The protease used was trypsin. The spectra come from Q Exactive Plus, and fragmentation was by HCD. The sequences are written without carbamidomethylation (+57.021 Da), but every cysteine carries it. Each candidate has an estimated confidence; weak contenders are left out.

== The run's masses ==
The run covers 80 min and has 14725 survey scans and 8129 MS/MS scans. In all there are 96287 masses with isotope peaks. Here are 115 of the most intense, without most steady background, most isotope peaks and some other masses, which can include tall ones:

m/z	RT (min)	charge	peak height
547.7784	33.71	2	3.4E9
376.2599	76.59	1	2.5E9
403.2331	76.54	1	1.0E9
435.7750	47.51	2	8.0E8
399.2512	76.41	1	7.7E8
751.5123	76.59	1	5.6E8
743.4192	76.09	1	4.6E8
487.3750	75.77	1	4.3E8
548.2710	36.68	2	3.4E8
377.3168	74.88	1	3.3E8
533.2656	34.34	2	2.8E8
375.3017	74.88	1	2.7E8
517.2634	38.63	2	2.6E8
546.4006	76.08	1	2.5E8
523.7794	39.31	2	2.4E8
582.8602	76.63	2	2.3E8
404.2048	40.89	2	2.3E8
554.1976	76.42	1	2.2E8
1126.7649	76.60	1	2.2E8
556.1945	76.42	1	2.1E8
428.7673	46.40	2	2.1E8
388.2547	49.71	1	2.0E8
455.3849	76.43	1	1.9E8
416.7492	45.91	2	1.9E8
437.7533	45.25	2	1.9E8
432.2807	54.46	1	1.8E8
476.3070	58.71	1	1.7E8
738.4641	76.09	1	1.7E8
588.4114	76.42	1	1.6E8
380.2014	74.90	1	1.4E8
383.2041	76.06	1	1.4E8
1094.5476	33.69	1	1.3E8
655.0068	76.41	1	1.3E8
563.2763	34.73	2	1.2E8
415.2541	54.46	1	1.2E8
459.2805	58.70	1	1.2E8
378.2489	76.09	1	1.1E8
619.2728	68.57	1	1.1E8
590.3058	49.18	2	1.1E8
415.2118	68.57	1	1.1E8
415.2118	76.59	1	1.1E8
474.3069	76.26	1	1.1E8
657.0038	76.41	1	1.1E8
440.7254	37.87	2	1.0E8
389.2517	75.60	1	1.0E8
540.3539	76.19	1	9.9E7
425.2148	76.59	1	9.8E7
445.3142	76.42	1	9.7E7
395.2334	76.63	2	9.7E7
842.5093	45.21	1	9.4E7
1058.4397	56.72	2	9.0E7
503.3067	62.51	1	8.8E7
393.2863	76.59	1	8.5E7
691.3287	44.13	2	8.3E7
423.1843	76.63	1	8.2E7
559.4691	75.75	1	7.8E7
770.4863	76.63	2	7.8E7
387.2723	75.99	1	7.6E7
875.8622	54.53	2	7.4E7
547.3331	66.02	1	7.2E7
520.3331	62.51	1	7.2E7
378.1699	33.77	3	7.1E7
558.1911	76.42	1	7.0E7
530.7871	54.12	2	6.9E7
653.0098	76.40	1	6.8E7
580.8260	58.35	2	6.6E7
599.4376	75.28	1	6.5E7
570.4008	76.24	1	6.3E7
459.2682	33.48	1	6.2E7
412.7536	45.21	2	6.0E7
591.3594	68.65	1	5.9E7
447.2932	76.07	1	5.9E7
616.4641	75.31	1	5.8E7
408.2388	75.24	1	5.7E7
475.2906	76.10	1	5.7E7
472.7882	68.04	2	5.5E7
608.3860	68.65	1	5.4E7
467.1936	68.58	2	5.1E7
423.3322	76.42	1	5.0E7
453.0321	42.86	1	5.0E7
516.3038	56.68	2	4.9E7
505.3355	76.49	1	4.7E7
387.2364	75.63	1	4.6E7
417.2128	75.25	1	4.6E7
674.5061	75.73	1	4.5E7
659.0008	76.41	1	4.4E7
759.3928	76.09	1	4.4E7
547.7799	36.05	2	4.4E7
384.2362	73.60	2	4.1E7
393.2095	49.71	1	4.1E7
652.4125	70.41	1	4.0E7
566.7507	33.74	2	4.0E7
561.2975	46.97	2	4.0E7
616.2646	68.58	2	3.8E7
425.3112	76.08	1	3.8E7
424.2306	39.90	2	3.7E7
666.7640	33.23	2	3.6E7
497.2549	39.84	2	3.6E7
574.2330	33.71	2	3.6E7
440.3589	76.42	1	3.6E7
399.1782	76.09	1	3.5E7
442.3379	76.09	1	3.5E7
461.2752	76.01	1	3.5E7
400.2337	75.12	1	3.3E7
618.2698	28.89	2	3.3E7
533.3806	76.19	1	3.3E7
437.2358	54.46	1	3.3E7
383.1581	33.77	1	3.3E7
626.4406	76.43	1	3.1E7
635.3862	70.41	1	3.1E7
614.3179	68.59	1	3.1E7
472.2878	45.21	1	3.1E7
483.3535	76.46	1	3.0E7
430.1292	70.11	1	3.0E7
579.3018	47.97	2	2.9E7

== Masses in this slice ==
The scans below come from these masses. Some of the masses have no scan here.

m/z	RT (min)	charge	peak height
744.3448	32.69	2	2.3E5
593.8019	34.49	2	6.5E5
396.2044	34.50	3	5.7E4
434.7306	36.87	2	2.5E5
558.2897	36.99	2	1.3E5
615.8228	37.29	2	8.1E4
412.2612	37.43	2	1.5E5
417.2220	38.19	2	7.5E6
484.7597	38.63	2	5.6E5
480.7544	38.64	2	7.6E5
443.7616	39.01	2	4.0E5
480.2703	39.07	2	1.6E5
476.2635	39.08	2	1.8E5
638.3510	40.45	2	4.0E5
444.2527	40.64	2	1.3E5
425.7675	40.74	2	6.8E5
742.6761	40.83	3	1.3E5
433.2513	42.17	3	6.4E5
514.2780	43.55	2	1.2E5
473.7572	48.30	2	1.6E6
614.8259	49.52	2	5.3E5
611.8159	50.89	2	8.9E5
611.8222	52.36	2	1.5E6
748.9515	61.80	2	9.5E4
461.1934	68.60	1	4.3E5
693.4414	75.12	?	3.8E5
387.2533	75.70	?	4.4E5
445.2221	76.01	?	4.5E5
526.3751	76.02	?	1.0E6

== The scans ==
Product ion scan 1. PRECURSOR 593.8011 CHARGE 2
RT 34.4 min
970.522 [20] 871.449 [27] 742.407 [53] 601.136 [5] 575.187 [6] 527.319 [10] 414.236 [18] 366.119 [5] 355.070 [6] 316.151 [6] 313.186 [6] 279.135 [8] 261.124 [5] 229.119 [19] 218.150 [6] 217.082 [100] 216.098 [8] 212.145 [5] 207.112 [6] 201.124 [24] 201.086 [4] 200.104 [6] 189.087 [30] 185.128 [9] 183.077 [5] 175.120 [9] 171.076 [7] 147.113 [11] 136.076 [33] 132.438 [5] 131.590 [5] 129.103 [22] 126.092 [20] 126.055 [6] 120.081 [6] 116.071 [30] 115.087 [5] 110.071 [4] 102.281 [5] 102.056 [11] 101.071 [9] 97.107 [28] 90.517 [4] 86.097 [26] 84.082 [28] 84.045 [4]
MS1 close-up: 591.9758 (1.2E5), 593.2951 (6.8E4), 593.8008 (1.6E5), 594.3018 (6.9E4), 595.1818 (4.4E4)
Ion assignments: 84.045: immonium E-18, 86.097: immonium L/I, 101.071: immonium Q, 102.056: immonium E, 185.128: y1, 189.087: a2, 201.124: int. EV-28, 216.098: int. SQ, 217.082: b2, 229.119: int. EV, 313.186: y2, 316.151: b3, 414.236: y3, 527.319: y4, 742.407: y6, 871.449: y7, 970.522: y8
Peptide matches: {"SEVESQITQR(+10)": "high, 99%"}

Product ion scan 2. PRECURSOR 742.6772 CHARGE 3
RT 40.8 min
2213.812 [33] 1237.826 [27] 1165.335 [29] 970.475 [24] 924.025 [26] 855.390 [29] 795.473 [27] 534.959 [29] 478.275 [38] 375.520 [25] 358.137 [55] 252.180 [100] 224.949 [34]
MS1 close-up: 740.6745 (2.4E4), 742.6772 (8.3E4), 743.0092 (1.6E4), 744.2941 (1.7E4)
Ion assignments: 252.180: y2, 358.137: b3, 478.275: y4, 855.390: y7
Peptide matches: {"NDQVSGSDAIQQQTM(ox)EPEPK(+8)": "low, 60%", "something else": "low, 40%"}

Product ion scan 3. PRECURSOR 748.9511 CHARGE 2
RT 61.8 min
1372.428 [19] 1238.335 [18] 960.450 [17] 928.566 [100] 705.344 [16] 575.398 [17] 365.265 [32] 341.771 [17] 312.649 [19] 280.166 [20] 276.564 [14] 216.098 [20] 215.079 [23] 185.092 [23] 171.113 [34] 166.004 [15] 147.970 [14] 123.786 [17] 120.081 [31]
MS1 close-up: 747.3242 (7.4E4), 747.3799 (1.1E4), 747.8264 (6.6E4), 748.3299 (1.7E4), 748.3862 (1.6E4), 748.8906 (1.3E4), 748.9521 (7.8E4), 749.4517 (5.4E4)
Ion assignments: 171.113: b2, 365.265: y3, 575.398: y5, 928.566: y8
Peptide matches: {"VATPSIPQQPIPLK(+8)": "fairly high, 85%", "something else": "very low, 15%"}

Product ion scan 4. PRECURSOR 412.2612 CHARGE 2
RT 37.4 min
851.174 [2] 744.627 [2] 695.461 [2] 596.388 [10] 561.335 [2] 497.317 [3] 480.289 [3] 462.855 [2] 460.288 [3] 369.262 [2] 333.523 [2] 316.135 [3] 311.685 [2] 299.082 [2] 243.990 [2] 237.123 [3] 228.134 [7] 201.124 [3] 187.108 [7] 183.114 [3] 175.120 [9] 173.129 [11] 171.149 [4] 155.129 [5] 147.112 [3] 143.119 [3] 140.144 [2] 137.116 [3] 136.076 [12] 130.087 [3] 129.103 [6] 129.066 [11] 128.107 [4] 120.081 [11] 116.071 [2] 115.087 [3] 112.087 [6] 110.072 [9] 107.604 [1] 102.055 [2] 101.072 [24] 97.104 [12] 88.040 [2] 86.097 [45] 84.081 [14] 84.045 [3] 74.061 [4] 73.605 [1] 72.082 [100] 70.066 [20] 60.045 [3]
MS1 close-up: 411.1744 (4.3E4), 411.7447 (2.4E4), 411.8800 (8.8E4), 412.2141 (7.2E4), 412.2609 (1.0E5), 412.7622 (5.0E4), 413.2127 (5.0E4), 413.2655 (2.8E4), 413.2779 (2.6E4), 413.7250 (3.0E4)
Ion assignments: 72.082: immonium V, 74.061: immonium T, 84.045: immonium Q-17, 86.097: immonium L/I, 101.072: a2, 129.066: b2, 137.116: y1-18, 155.129: y1, 228.134: b3, 369.262: y3, 480.289: y4-17, 497.317: y4, 596.388: y5, 695.461: y6
Peptide matches: {"GAVVQTLK(+8)": "medium, 65%", "something else": "very low, 35%"}

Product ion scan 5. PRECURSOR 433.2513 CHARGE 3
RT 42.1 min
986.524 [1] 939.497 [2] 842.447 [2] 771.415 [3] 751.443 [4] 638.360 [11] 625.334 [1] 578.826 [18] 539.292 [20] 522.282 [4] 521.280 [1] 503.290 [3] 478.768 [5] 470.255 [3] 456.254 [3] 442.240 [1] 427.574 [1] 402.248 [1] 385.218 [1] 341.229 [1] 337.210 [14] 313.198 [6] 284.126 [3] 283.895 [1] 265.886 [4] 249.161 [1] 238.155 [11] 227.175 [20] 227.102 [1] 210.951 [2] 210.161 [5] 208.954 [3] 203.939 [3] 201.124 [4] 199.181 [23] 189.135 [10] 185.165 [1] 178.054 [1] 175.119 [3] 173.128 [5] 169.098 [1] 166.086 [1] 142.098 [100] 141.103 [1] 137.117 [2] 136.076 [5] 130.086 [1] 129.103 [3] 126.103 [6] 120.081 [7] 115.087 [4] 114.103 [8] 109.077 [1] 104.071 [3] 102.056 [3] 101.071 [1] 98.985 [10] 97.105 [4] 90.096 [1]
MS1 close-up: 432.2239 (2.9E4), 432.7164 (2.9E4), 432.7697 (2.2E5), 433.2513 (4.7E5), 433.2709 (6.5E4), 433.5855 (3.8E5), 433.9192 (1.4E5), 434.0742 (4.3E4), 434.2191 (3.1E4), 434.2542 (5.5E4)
Ion assignments: none
Peptide matches: none found

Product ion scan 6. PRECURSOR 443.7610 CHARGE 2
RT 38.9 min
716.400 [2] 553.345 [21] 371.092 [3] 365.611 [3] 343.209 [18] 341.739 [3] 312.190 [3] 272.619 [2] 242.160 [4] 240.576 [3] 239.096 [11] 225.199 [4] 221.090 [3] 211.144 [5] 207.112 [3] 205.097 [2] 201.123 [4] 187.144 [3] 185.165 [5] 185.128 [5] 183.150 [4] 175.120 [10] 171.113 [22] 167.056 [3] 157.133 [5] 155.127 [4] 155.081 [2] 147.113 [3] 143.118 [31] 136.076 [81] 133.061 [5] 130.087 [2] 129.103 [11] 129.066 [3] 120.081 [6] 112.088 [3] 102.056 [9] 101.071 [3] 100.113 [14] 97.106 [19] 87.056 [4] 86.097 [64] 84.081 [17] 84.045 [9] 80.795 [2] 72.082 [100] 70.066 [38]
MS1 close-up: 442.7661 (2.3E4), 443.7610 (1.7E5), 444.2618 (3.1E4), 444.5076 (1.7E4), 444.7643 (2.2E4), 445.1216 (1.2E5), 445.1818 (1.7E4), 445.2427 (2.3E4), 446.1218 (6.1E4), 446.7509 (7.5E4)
Ion assignments: 70.066: immonium P, 72.082: immonium V, 86.097: immonium L/I, 136.076: immonium Y, 143.118: a2, 155.127: y1, 171.113: b2, 183.150: int. PI-28, 211.144: int. PI, 242.160: y2, 312.190: int. PIT, 343.209: y3, 553.345: y5, 716.400: y6
Peptide matches: {"VAYPITSK(+8)": "fairly high, 95%"}

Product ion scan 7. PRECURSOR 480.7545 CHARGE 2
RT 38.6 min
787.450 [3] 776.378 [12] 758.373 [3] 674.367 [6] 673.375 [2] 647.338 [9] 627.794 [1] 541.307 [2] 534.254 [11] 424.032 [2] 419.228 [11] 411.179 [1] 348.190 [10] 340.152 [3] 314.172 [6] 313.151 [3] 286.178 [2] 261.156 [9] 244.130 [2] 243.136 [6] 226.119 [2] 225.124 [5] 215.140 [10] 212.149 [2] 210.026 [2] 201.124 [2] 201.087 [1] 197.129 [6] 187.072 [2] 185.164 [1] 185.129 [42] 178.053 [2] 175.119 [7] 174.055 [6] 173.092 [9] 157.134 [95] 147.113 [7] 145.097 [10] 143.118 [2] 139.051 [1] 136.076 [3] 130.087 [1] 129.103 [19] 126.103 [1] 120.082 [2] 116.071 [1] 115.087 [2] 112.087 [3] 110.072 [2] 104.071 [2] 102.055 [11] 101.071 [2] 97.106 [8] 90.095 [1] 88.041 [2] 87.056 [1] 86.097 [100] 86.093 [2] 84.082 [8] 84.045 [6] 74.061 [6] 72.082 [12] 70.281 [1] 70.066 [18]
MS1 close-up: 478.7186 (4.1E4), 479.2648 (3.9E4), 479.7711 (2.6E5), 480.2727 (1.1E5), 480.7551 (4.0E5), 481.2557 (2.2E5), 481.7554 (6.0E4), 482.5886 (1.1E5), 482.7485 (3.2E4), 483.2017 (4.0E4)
Ion assignments: 84.045: immonium E-18, 84.082: immonium K-17, 86.097: immonium L/I, 87.056: immonium N, 88.041: immonium D, 102.055: immonium E, 129.103: y1-18, 130.087: y1-17, 147.113: y1, 157.134: a2, 185.129: b2, 187.072: int. DA, 215.140: int. LE-28, 225.124: int. LE-18, 243.136: int. LE, 244.130: y2-17, 261.156: y2, 286.178: a3, 314.172: b3, 348.190: y3, 419.228: y4, 534.254: y5, 647.338: y6, 758.373: y7-18, 776.378: y7
Peptide matches: {"ALELDASNK": "high, 99%"}

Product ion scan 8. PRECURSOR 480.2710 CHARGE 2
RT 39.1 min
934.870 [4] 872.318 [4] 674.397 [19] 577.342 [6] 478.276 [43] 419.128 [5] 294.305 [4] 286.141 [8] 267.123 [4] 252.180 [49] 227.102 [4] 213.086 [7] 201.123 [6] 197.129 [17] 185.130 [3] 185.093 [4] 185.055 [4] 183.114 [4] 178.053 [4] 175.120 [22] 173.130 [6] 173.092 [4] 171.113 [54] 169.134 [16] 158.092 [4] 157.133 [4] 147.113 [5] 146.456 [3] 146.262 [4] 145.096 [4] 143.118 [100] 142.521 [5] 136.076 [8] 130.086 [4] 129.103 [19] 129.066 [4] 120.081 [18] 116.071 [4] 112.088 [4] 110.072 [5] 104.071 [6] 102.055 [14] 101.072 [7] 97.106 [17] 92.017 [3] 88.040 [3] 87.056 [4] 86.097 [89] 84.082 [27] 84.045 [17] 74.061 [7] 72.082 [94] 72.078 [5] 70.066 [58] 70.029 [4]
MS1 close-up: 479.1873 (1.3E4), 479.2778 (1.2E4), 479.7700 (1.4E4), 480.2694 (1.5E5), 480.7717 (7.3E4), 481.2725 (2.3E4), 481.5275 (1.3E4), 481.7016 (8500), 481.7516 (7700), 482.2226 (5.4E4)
Ion assignments: 70.066: immonium P, 72.082: immonium V, 84.045: immonium E-18, 88.040: immonium D, 102.055: immonium E, 143.118: a2, 169.134: int. PV-28, 171.113: b2, 185.093: int. DP-28, 197.129: int. PV, 213.086: int. DP, 227.102: int. PE, 252.180: y2, 286.141: b3, 478.276: y4, 577.342: y5, 674.397: y6
Peptide matches: {"AVDPVPEPK(+8)": "high, 98%"}

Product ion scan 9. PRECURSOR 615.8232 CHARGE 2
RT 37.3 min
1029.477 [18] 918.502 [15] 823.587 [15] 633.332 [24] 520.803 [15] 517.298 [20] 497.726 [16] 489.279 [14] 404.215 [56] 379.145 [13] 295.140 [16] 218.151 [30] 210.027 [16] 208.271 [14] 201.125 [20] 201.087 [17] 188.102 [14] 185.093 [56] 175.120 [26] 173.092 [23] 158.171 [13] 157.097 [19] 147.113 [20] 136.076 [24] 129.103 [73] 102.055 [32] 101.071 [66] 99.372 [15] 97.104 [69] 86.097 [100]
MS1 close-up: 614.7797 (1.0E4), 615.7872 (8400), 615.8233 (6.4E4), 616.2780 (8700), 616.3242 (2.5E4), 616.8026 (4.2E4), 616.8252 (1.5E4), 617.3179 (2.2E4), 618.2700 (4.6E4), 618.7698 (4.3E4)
Ion assignments: none
Peptide matches: no reliable match

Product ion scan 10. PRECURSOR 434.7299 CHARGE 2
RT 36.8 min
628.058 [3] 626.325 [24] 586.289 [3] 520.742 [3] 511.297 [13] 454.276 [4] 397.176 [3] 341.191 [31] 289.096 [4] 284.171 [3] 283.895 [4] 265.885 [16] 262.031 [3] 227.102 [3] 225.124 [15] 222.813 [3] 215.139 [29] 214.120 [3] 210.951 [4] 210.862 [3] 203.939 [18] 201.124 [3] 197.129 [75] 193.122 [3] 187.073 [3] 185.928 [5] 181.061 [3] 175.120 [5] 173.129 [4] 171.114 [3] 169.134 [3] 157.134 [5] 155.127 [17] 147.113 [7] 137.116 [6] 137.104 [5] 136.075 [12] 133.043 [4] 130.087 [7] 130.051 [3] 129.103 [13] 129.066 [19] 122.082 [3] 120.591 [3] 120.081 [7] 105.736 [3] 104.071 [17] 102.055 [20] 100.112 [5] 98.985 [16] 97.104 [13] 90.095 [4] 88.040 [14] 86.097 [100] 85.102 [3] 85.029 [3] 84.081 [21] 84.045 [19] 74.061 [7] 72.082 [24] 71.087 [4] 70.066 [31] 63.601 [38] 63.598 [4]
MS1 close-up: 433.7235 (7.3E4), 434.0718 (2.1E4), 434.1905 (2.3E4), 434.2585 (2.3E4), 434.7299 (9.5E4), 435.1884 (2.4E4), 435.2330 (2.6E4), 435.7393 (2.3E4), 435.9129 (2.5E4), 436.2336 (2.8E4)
Ion assignments: 84.045: immonium E-18, 86.097: immonium L/I, 88.040: immonium D, 102.055: a1, 137.116: y1-18, 155.127: y1, 215.139: a2, 225.124: b2-18, 284.171: y2, 341.191: y3, 397.176: b4-18, 454.276: y4, 511.297: y5, 626.325: y6
Peptide matches: {"EIDGLGEK(+8)": "high, 99%"}

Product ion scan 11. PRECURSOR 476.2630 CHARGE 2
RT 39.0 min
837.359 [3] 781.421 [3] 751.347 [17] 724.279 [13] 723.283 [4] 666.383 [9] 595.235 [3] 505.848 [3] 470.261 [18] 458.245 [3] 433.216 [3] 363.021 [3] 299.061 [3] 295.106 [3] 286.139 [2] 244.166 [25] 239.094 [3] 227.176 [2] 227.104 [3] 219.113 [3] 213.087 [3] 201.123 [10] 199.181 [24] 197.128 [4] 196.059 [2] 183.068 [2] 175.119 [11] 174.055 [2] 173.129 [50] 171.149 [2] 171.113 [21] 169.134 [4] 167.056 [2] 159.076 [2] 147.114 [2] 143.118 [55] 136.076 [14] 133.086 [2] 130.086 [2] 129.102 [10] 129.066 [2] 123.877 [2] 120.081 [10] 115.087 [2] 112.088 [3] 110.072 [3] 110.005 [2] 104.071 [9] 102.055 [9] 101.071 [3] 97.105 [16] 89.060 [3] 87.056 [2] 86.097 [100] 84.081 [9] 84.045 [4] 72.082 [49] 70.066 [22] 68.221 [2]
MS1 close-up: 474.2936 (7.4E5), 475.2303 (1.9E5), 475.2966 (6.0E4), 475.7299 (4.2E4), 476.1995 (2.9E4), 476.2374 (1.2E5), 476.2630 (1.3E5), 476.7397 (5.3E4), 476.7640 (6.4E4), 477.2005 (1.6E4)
Relative to scan 8, the neutral mass is about 8.02 Da lighter. Recurring here: that scan's b2 and b3. Moved by the same mass: that scan's y2 to 244.166, y4 to 470.261, y6 to 666.383.
Ion assignments: 70.066: immonium P, 72.082: immonium V, 84.045: immonium E-18, 84.081: immonium K-17, 102.055: immonium E, 129.102: y1-18, 130.086: y1-17, 143.118: a2, 147.114: y1, 171.113: b2, 244.166: y2, 286.139: b3, 470.261: y4, 666.383: y6, 781.421: y7
Peptide matches: {"AVDPVPEPK": "fairly high, 95%"}

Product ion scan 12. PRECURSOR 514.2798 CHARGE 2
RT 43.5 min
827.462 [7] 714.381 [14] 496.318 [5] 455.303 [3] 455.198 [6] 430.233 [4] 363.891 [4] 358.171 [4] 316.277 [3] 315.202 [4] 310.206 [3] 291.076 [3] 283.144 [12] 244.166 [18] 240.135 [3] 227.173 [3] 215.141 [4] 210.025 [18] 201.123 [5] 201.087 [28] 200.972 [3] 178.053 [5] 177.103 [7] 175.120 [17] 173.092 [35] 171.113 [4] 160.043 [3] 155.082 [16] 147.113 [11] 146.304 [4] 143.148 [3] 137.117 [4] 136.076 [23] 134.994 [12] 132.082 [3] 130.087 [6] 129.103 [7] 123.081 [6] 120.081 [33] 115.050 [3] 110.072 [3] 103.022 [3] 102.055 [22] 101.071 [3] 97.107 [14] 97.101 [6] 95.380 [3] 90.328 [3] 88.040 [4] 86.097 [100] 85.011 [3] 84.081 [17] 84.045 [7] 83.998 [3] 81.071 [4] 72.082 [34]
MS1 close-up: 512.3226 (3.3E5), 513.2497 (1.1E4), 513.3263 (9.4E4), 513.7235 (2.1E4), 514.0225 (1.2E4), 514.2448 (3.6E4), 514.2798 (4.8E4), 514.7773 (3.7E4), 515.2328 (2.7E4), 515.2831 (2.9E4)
Ion assignments: 84.045: immonium E-18, 84.081: immonium K-17, 86.097: immonium L/I, 88.040: immonium D, 102.055: immonium E, 129.103: y1-18, 130.087: y1-17, 147.113: y1, 173.092: a2, 201.087: b2, 244.166: y2, 315.202: y3, 430.233: y4, 714.381: y7, 827.462: y8
Peptide matches: {"AELGNLDAPK": "fairly high, 90%"}

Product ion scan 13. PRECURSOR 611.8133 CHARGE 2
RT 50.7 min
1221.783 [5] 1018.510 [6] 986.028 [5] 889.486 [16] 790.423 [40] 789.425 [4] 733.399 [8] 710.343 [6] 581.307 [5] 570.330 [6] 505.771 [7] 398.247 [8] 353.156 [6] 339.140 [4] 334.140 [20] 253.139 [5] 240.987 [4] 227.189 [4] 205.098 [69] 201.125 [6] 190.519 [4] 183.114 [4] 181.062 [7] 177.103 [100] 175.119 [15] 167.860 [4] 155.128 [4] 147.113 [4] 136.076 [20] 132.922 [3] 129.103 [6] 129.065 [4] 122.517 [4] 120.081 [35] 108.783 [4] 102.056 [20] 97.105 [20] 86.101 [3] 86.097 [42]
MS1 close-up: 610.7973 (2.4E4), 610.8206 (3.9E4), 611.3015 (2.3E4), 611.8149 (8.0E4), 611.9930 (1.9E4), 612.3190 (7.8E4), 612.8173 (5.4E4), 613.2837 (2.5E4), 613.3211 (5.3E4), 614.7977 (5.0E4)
Ion assignments: 102.056: immonium E, 120.081: immonium F, 136.076: immonium Y, 155.128: y1, 177.103: a2, 205.098: b2, 334.140: b3, 398.247: y4, 570.330: y6, 733.399: y7, 790.423: y8, 889.486: y9, 1018.510: y10
Peptide matches: {"GFEVGYTASGVK(+8)": "high, 99%"}

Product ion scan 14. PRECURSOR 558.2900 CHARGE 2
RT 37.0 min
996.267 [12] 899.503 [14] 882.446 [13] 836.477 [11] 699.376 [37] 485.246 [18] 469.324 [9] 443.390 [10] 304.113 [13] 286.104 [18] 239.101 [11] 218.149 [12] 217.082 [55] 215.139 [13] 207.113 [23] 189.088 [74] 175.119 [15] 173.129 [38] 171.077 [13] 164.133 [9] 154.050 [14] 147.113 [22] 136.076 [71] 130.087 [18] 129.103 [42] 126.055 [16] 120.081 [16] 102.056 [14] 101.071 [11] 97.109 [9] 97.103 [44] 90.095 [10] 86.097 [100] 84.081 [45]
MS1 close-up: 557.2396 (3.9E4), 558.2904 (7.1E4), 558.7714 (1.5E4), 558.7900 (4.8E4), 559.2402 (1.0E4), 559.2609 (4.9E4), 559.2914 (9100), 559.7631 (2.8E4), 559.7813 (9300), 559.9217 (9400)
Ion assignments: 86.097: immonium L/I, 102.056: immonium E, 189.088: a2, 217.082: b2, 286.104: b3-18, 304.113: b3, 485.246: y4, 699.376: y6, 899.503: y8
Peptide matches: {"SESITITNDK(+8)": "medium, 65%", "something else": "very low, 35%"}

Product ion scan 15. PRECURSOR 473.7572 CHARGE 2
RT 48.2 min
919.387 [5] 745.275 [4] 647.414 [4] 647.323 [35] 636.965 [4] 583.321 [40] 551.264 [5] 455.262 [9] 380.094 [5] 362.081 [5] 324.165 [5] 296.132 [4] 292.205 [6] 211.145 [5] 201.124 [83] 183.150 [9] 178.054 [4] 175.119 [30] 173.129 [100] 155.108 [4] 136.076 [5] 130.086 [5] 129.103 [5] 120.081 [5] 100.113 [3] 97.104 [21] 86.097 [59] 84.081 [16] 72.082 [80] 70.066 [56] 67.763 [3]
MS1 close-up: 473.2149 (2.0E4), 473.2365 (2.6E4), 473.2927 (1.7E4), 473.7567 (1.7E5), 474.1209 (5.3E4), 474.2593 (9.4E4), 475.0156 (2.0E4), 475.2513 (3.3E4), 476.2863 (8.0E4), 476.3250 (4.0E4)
Ion assignments: none
Peptide matches: no reliable match

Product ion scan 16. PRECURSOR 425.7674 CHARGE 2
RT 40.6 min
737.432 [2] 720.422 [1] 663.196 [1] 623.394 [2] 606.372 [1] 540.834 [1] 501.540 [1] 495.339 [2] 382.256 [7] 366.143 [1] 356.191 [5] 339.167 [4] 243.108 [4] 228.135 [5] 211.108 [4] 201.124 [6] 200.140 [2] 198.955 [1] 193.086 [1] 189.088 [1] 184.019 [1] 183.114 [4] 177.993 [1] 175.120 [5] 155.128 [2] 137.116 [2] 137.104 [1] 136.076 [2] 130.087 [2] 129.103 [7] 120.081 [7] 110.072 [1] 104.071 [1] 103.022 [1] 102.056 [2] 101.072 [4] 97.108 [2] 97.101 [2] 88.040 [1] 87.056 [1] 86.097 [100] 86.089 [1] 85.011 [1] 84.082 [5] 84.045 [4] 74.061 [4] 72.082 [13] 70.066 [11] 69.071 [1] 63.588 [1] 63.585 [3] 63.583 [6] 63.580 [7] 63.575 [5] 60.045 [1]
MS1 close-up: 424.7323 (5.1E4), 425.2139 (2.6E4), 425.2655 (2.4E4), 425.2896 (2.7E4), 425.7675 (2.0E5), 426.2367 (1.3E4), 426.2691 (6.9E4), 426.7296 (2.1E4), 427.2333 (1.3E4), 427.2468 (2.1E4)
Ion assignments: 84.045: immonium Q-17, 86.097: immonium L/I, 87.056: immonium N, 101.072: immonium Q, 137.116: y1-18, 155.128: y1, 200.140: a2, 211.108: b2-17, 228.135: b2, 243.108: int. NQ, 339.167: b3-17, 356.191: b3, 382.256: y3, 495.339: y4, 606.372: y5-17, 623.394: y5, 720.422: y6-17, 737.432: y6
Peptide matches: {"INQINLK(+8)": "high, 99%"}

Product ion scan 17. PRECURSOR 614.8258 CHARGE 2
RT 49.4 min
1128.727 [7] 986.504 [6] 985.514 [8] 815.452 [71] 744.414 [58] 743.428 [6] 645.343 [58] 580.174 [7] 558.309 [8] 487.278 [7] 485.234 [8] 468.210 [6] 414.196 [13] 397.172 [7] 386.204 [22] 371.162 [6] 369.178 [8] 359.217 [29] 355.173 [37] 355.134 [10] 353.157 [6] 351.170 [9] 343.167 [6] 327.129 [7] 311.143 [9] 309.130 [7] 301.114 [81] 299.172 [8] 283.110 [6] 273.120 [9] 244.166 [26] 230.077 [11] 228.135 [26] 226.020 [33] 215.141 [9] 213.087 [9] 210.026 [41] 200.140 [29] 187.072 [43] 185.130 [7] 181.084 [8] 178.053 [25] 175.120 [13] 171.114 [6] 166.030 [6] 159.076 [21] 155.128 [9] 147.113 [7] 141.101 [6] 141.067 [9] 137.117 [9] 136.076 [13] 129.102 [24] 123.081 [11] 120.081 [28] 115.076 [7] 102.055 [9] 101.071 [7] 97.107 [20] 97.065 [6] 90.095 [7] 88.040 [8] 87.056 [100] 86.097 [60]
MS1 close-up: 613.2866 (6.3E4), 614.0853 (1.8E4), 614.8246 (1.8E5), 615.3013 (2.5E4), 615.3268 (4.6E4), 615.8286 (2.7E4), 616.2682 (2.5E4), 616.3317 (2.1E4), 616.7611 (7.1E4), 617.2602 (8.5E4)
Ion assignments: 86.097: immonium L/I, 87.056: immonium N, 88.040: immonium D, 101.071: immonium Q, 120.081: immonium F, 137.117: y1-18, 155.128: y1, 159.076: a2, 171.114: int. AV, 185.130: int. LA, 187.072: b2, 200.140: int. NL-28, 228.135: int. NL, 230.077: int. DN, 273.120: a3, 299.172: int. NLA, 301.114: b3, 359.217: y3, 386.204: a4, 397.172: b4-17, 414.196: b4, 468.210: b5-17, 485.234: b5, 487.278: y4, 558.309: y5, 645.343: y6, 744.414: y7, 815.452: y8
Peptide matches: {"ADNLAVSAQGFK(+8)": "high, 99%"}

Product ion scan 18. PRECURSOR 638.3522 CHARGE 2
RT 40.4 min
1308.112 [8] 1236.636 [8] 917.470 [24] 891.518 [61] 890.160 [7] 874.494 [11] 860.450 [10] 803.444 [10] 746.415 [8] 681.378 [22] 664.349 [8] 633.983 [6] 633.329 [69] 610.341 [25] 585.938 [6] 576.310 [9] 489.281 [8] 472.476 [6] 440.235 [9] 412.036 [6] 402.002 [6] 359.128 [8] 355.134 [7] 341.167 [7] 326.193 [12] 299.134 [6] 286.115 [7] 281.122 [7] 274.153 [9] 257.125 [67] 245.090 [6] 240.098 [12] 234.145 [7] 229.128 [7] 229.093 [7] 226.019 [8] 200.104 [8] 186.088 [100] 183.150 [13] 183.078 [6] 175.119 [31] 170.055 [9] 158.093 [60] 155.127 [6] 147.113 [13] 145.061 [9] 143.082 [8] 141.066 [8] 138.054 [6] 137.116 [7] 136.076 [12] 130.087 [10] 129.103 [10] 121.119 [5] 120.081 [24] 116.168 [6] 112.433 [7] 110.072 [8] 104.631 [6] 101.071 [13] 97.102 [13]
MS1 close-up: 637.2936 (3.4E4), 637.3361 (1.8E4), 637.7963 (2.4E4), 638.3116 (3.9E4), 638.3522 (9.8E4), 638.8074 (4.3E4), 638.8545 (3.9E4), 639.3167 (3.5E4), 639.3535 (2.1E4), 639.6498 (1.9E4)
Ion assignments: 101.071: immonium Q, 137.116: y1-18, 143.082: int. AA, 155.127: y1, 158.093: a2, 186.088: b2, 200.104: int. AQ, 229.093: int. NN, 229.128: a3, 240.098: b3-17, 257.125: b3, 286.115: int. NNG, 326.193: y3, 440.235: y4, 610.341: y6, 664.349: y7-17, 681.378: y7, 874.494: y9-17, 891.518: y9
Peptide matches: {"NAAQPIAGLNNGK(+8)": "high, 99%"}

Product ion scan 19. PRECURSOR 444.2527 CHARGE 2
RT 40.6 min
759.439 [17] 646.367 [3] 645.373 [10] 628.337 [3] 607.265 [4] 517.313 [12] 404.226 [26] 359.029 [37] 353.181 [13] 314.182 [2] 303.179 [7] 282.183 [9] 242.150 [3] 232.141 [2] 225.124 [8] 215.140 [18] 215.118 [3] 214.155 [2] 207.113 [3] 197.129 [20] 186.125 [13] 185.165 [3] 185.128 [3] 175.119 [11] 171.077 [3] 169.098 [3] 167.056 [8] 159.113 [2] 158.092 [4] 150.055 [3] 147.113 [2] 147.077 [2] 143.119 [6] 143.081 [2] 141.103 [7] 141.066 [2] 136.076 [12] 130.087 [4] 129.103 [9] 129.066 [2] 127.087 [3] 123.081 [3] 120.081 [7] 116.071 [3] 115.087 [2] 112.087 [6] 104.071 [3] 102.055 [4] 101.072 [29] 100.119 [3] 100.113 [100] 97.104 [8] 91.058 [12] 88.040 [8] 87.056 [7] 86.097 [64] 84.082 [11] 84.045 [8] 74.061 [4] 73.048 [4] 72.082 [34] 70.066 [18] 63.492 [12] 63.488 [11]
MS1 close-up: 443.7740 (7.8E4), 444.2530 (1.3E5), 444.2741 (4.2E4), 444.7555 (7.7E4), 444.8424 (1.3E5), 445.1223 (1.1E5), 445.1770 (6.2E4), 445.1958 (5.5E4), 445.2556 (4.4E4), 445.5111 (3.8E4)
Ion assignments: none
Peptide matches: none found

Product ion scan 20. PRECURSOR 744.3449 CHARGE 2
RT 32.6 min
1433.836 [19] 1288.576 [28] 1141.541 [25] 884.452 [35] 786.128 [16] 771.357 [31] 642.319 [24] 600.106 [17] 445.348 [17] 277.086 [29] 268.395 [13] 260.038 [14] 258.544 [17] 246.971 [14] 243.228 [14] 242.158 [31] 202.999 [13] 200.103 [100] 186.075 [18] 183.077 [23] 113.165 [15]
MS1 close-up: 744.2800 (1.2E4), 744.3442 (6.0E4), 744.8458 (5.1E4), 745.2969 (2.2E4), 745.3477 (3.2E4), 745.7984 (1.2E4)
Ion assignments: 183.077: b2-17, 200.103: b2, 242.158: y2, 277.086: int. M(ox)E, 642.319: y6, 771.357: y7, 884.452: y8, 1141.541: y10, 1288.576: y11
Peptide matches: {"AQM(ox)EQLEAEEASK(+8)": "high, 99%"}

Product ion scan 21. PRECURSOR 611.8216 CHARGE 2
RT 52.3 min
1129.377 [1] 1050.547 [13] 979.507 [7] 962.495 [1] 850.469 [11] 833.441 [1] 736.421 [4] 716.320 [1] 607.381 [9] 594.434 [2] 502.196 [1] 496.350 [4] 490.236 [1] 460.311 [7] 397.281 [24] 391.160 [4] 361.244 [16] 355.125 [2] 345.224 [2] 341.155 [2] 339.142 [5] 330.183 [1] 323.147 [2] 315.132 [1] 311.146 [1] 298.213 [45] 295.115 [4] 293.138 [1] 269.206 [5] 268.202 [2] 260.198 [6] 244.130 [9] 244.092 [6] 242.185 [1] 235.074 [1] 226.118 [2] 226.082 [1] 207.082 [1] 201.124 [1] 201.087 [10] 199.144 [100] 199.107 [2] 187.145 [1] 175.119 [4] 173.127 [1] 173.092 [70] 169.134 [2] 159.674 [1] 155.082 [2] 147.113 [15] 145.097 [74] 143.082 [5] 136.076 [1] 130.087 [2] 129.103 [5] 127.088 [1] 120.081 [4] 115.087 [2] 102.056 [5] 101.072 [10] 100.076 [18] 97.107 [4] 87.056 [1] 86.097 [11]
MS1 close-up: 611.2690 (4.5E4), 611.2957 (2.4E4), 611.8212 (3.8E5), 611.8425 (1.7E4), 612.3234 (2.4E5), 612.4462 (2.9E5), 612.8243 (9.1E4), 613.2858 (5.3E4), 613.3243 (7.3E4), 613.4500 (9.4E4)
Ion assignments: 86.097: immonium L/I, 87.056: immonium N, 102.056: immonium E, 115.087: int. AA-28, 120.081: immonium F, 129.103: y1-18, 130.087: y1-17, 143.082: int. AA, 145.097: a2, 147.113: y1, 155.082: b2-18, 173.092: b2, 173.127: int. VT-28, 201.087: int. AE, 201.124: int. VT, 226.082: int. EN-18, 226.118: b3-18, 242.185: y2-18, 244.092: int. EN, 244.130: b3, 260.198: y2, 315.132: int. AEN, 361.244: y3, 391.160: int. NEF, 460.311: y4, 607.381: y5, 736.421: y6, 833.441: y7-17, 850.469: y7, 979.507: y8, 1050.547: y9
Peptide matches: {"TAAENEFVTLK": "high, 99%"}

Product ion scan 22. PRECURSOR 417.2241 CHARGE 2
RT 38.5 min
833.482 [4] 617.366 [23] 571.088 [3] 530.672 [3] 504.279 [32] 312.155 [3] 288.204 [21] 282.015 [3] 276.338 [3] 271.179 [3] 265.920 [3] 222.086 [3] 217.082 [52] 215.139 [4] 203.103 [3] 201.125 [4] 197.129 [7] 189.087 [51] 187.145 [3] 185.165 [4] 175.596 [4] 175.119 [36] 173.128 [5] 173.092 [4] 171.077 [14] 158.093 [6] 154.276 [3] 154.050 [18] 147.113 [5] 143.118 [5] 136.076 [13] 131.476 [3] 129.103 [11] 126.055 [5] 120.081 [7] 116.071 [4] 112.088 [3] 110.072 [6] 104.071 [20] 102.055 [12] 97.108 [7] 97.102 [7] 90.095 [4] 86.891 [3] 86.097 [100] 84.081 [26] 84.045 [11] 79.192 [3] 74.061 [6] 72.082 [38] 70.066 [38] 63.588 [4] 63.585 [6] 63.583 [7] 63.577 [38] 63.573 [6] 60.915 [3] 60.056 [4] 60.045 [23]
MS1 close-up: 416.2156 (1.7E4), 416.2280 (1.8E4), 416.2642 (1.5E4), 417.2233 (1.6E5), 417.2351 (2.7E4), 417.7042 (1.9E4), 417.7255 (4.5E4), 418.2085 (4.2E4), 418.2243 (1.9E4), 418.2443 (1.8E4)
Ion assignments: none
Peptide matches: no reliable match

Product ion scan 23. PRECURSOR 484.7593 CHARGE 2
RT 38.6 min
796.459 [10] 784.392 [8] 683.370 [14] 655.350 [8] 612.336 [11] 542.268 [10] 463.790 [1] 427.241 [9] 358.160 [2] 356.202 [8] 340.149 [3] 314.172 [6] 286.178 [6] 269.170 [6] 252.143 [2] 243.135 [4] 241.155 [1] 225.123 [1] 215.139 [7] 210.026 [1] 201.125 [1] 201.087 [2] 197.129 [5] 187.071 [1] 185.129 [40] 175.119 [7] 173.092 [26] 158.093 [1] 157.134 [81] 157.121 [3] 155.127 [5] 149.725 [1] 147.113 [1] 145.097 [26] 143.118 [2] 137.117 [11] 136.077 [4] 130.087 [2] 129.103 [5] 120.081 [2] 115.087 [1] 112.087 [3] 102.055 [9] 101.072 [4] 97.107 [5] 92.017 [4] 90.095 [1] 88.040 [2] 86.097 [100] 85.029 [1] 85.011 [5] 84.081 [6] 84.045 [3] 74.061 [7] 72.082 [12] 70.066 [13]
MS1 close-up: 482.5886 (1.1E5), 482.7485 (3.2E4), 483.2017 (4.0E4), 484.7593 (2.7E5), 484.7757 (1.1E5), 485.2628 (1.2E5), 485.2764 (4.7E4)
Relative to scan 7, this peptide measures about 8.01 Da heavier. Recurring here: scan 7's b2 and b3. Shifted by that mass: scan 7's y1 to 155.127, y2 to 269.170, y3 to 356.202, y4 to 427.241, y5 to 542.268.
Ion assignments: 84.045: immonium E-18, 86.097: immonium L/I, 88.040: immonium D, 102.055: immonium E, 137.117: y1-18, 155.127: y1, 157.134: a2, 185.129: b2, 187.071: int. DA, 215.139: int. LE-28, 225.123: int. LE-18, 243.135: int. LE, 252.143: y2-17, 269.170: y2, 286.178: a3, 314.172: b3, 340.149: int. ELD-18, 356.202: y3, 358.160: int. ELD, 427.241: y4, 542.268: y5, 655.350: y6, 784.392: y7
Peptide matches: {"ALELDASNK(+8)": "high, 99%"}

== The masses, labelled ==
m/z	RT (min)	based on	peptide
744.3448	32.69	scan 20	AQM(ox)EQLEAEEASK(+8)
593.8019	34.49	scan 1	SEVESQITQR(+10)
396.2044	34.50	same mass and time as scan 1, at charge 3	SEVESQITQR(+10)
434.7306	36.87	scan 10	EIDGLGEK(+8)
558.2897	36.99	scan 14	SESITITNDK(+8) (uncertain)
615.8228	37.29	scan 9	no label
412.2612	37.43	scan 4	GAVVQTLK(+8) (uncertain)
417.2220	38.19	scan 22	no label
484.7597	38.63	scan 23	ALELDASNK(+8)
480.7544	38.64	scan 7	ALELDASNK
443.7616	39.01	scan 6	VAYPITSK(+8)
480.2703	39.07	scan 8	AVDPVPEPK(+8)
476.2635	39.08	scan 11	AVDPVPEPK
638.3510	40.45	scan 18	NAAQPIAGLNNGK(+8)
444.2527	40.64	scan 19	no label
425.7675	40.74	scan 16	INQINLK(+8)
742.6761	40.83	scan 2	NDQVSGSDAIQQQTM(ox)EPEPK(+8) (uncertain)
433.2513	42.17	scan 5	no label
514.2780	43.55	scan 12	AELGNLDAPK
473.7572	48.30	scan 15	no label
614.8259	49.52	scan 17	ADNLAVSAQGFK(+8)
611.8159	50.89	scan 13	GFEVGYTASGVK(+8)
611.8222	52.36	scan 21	TAAENEFVTLK
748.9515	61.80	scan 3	VATPSIPQQPIPLK(+8)
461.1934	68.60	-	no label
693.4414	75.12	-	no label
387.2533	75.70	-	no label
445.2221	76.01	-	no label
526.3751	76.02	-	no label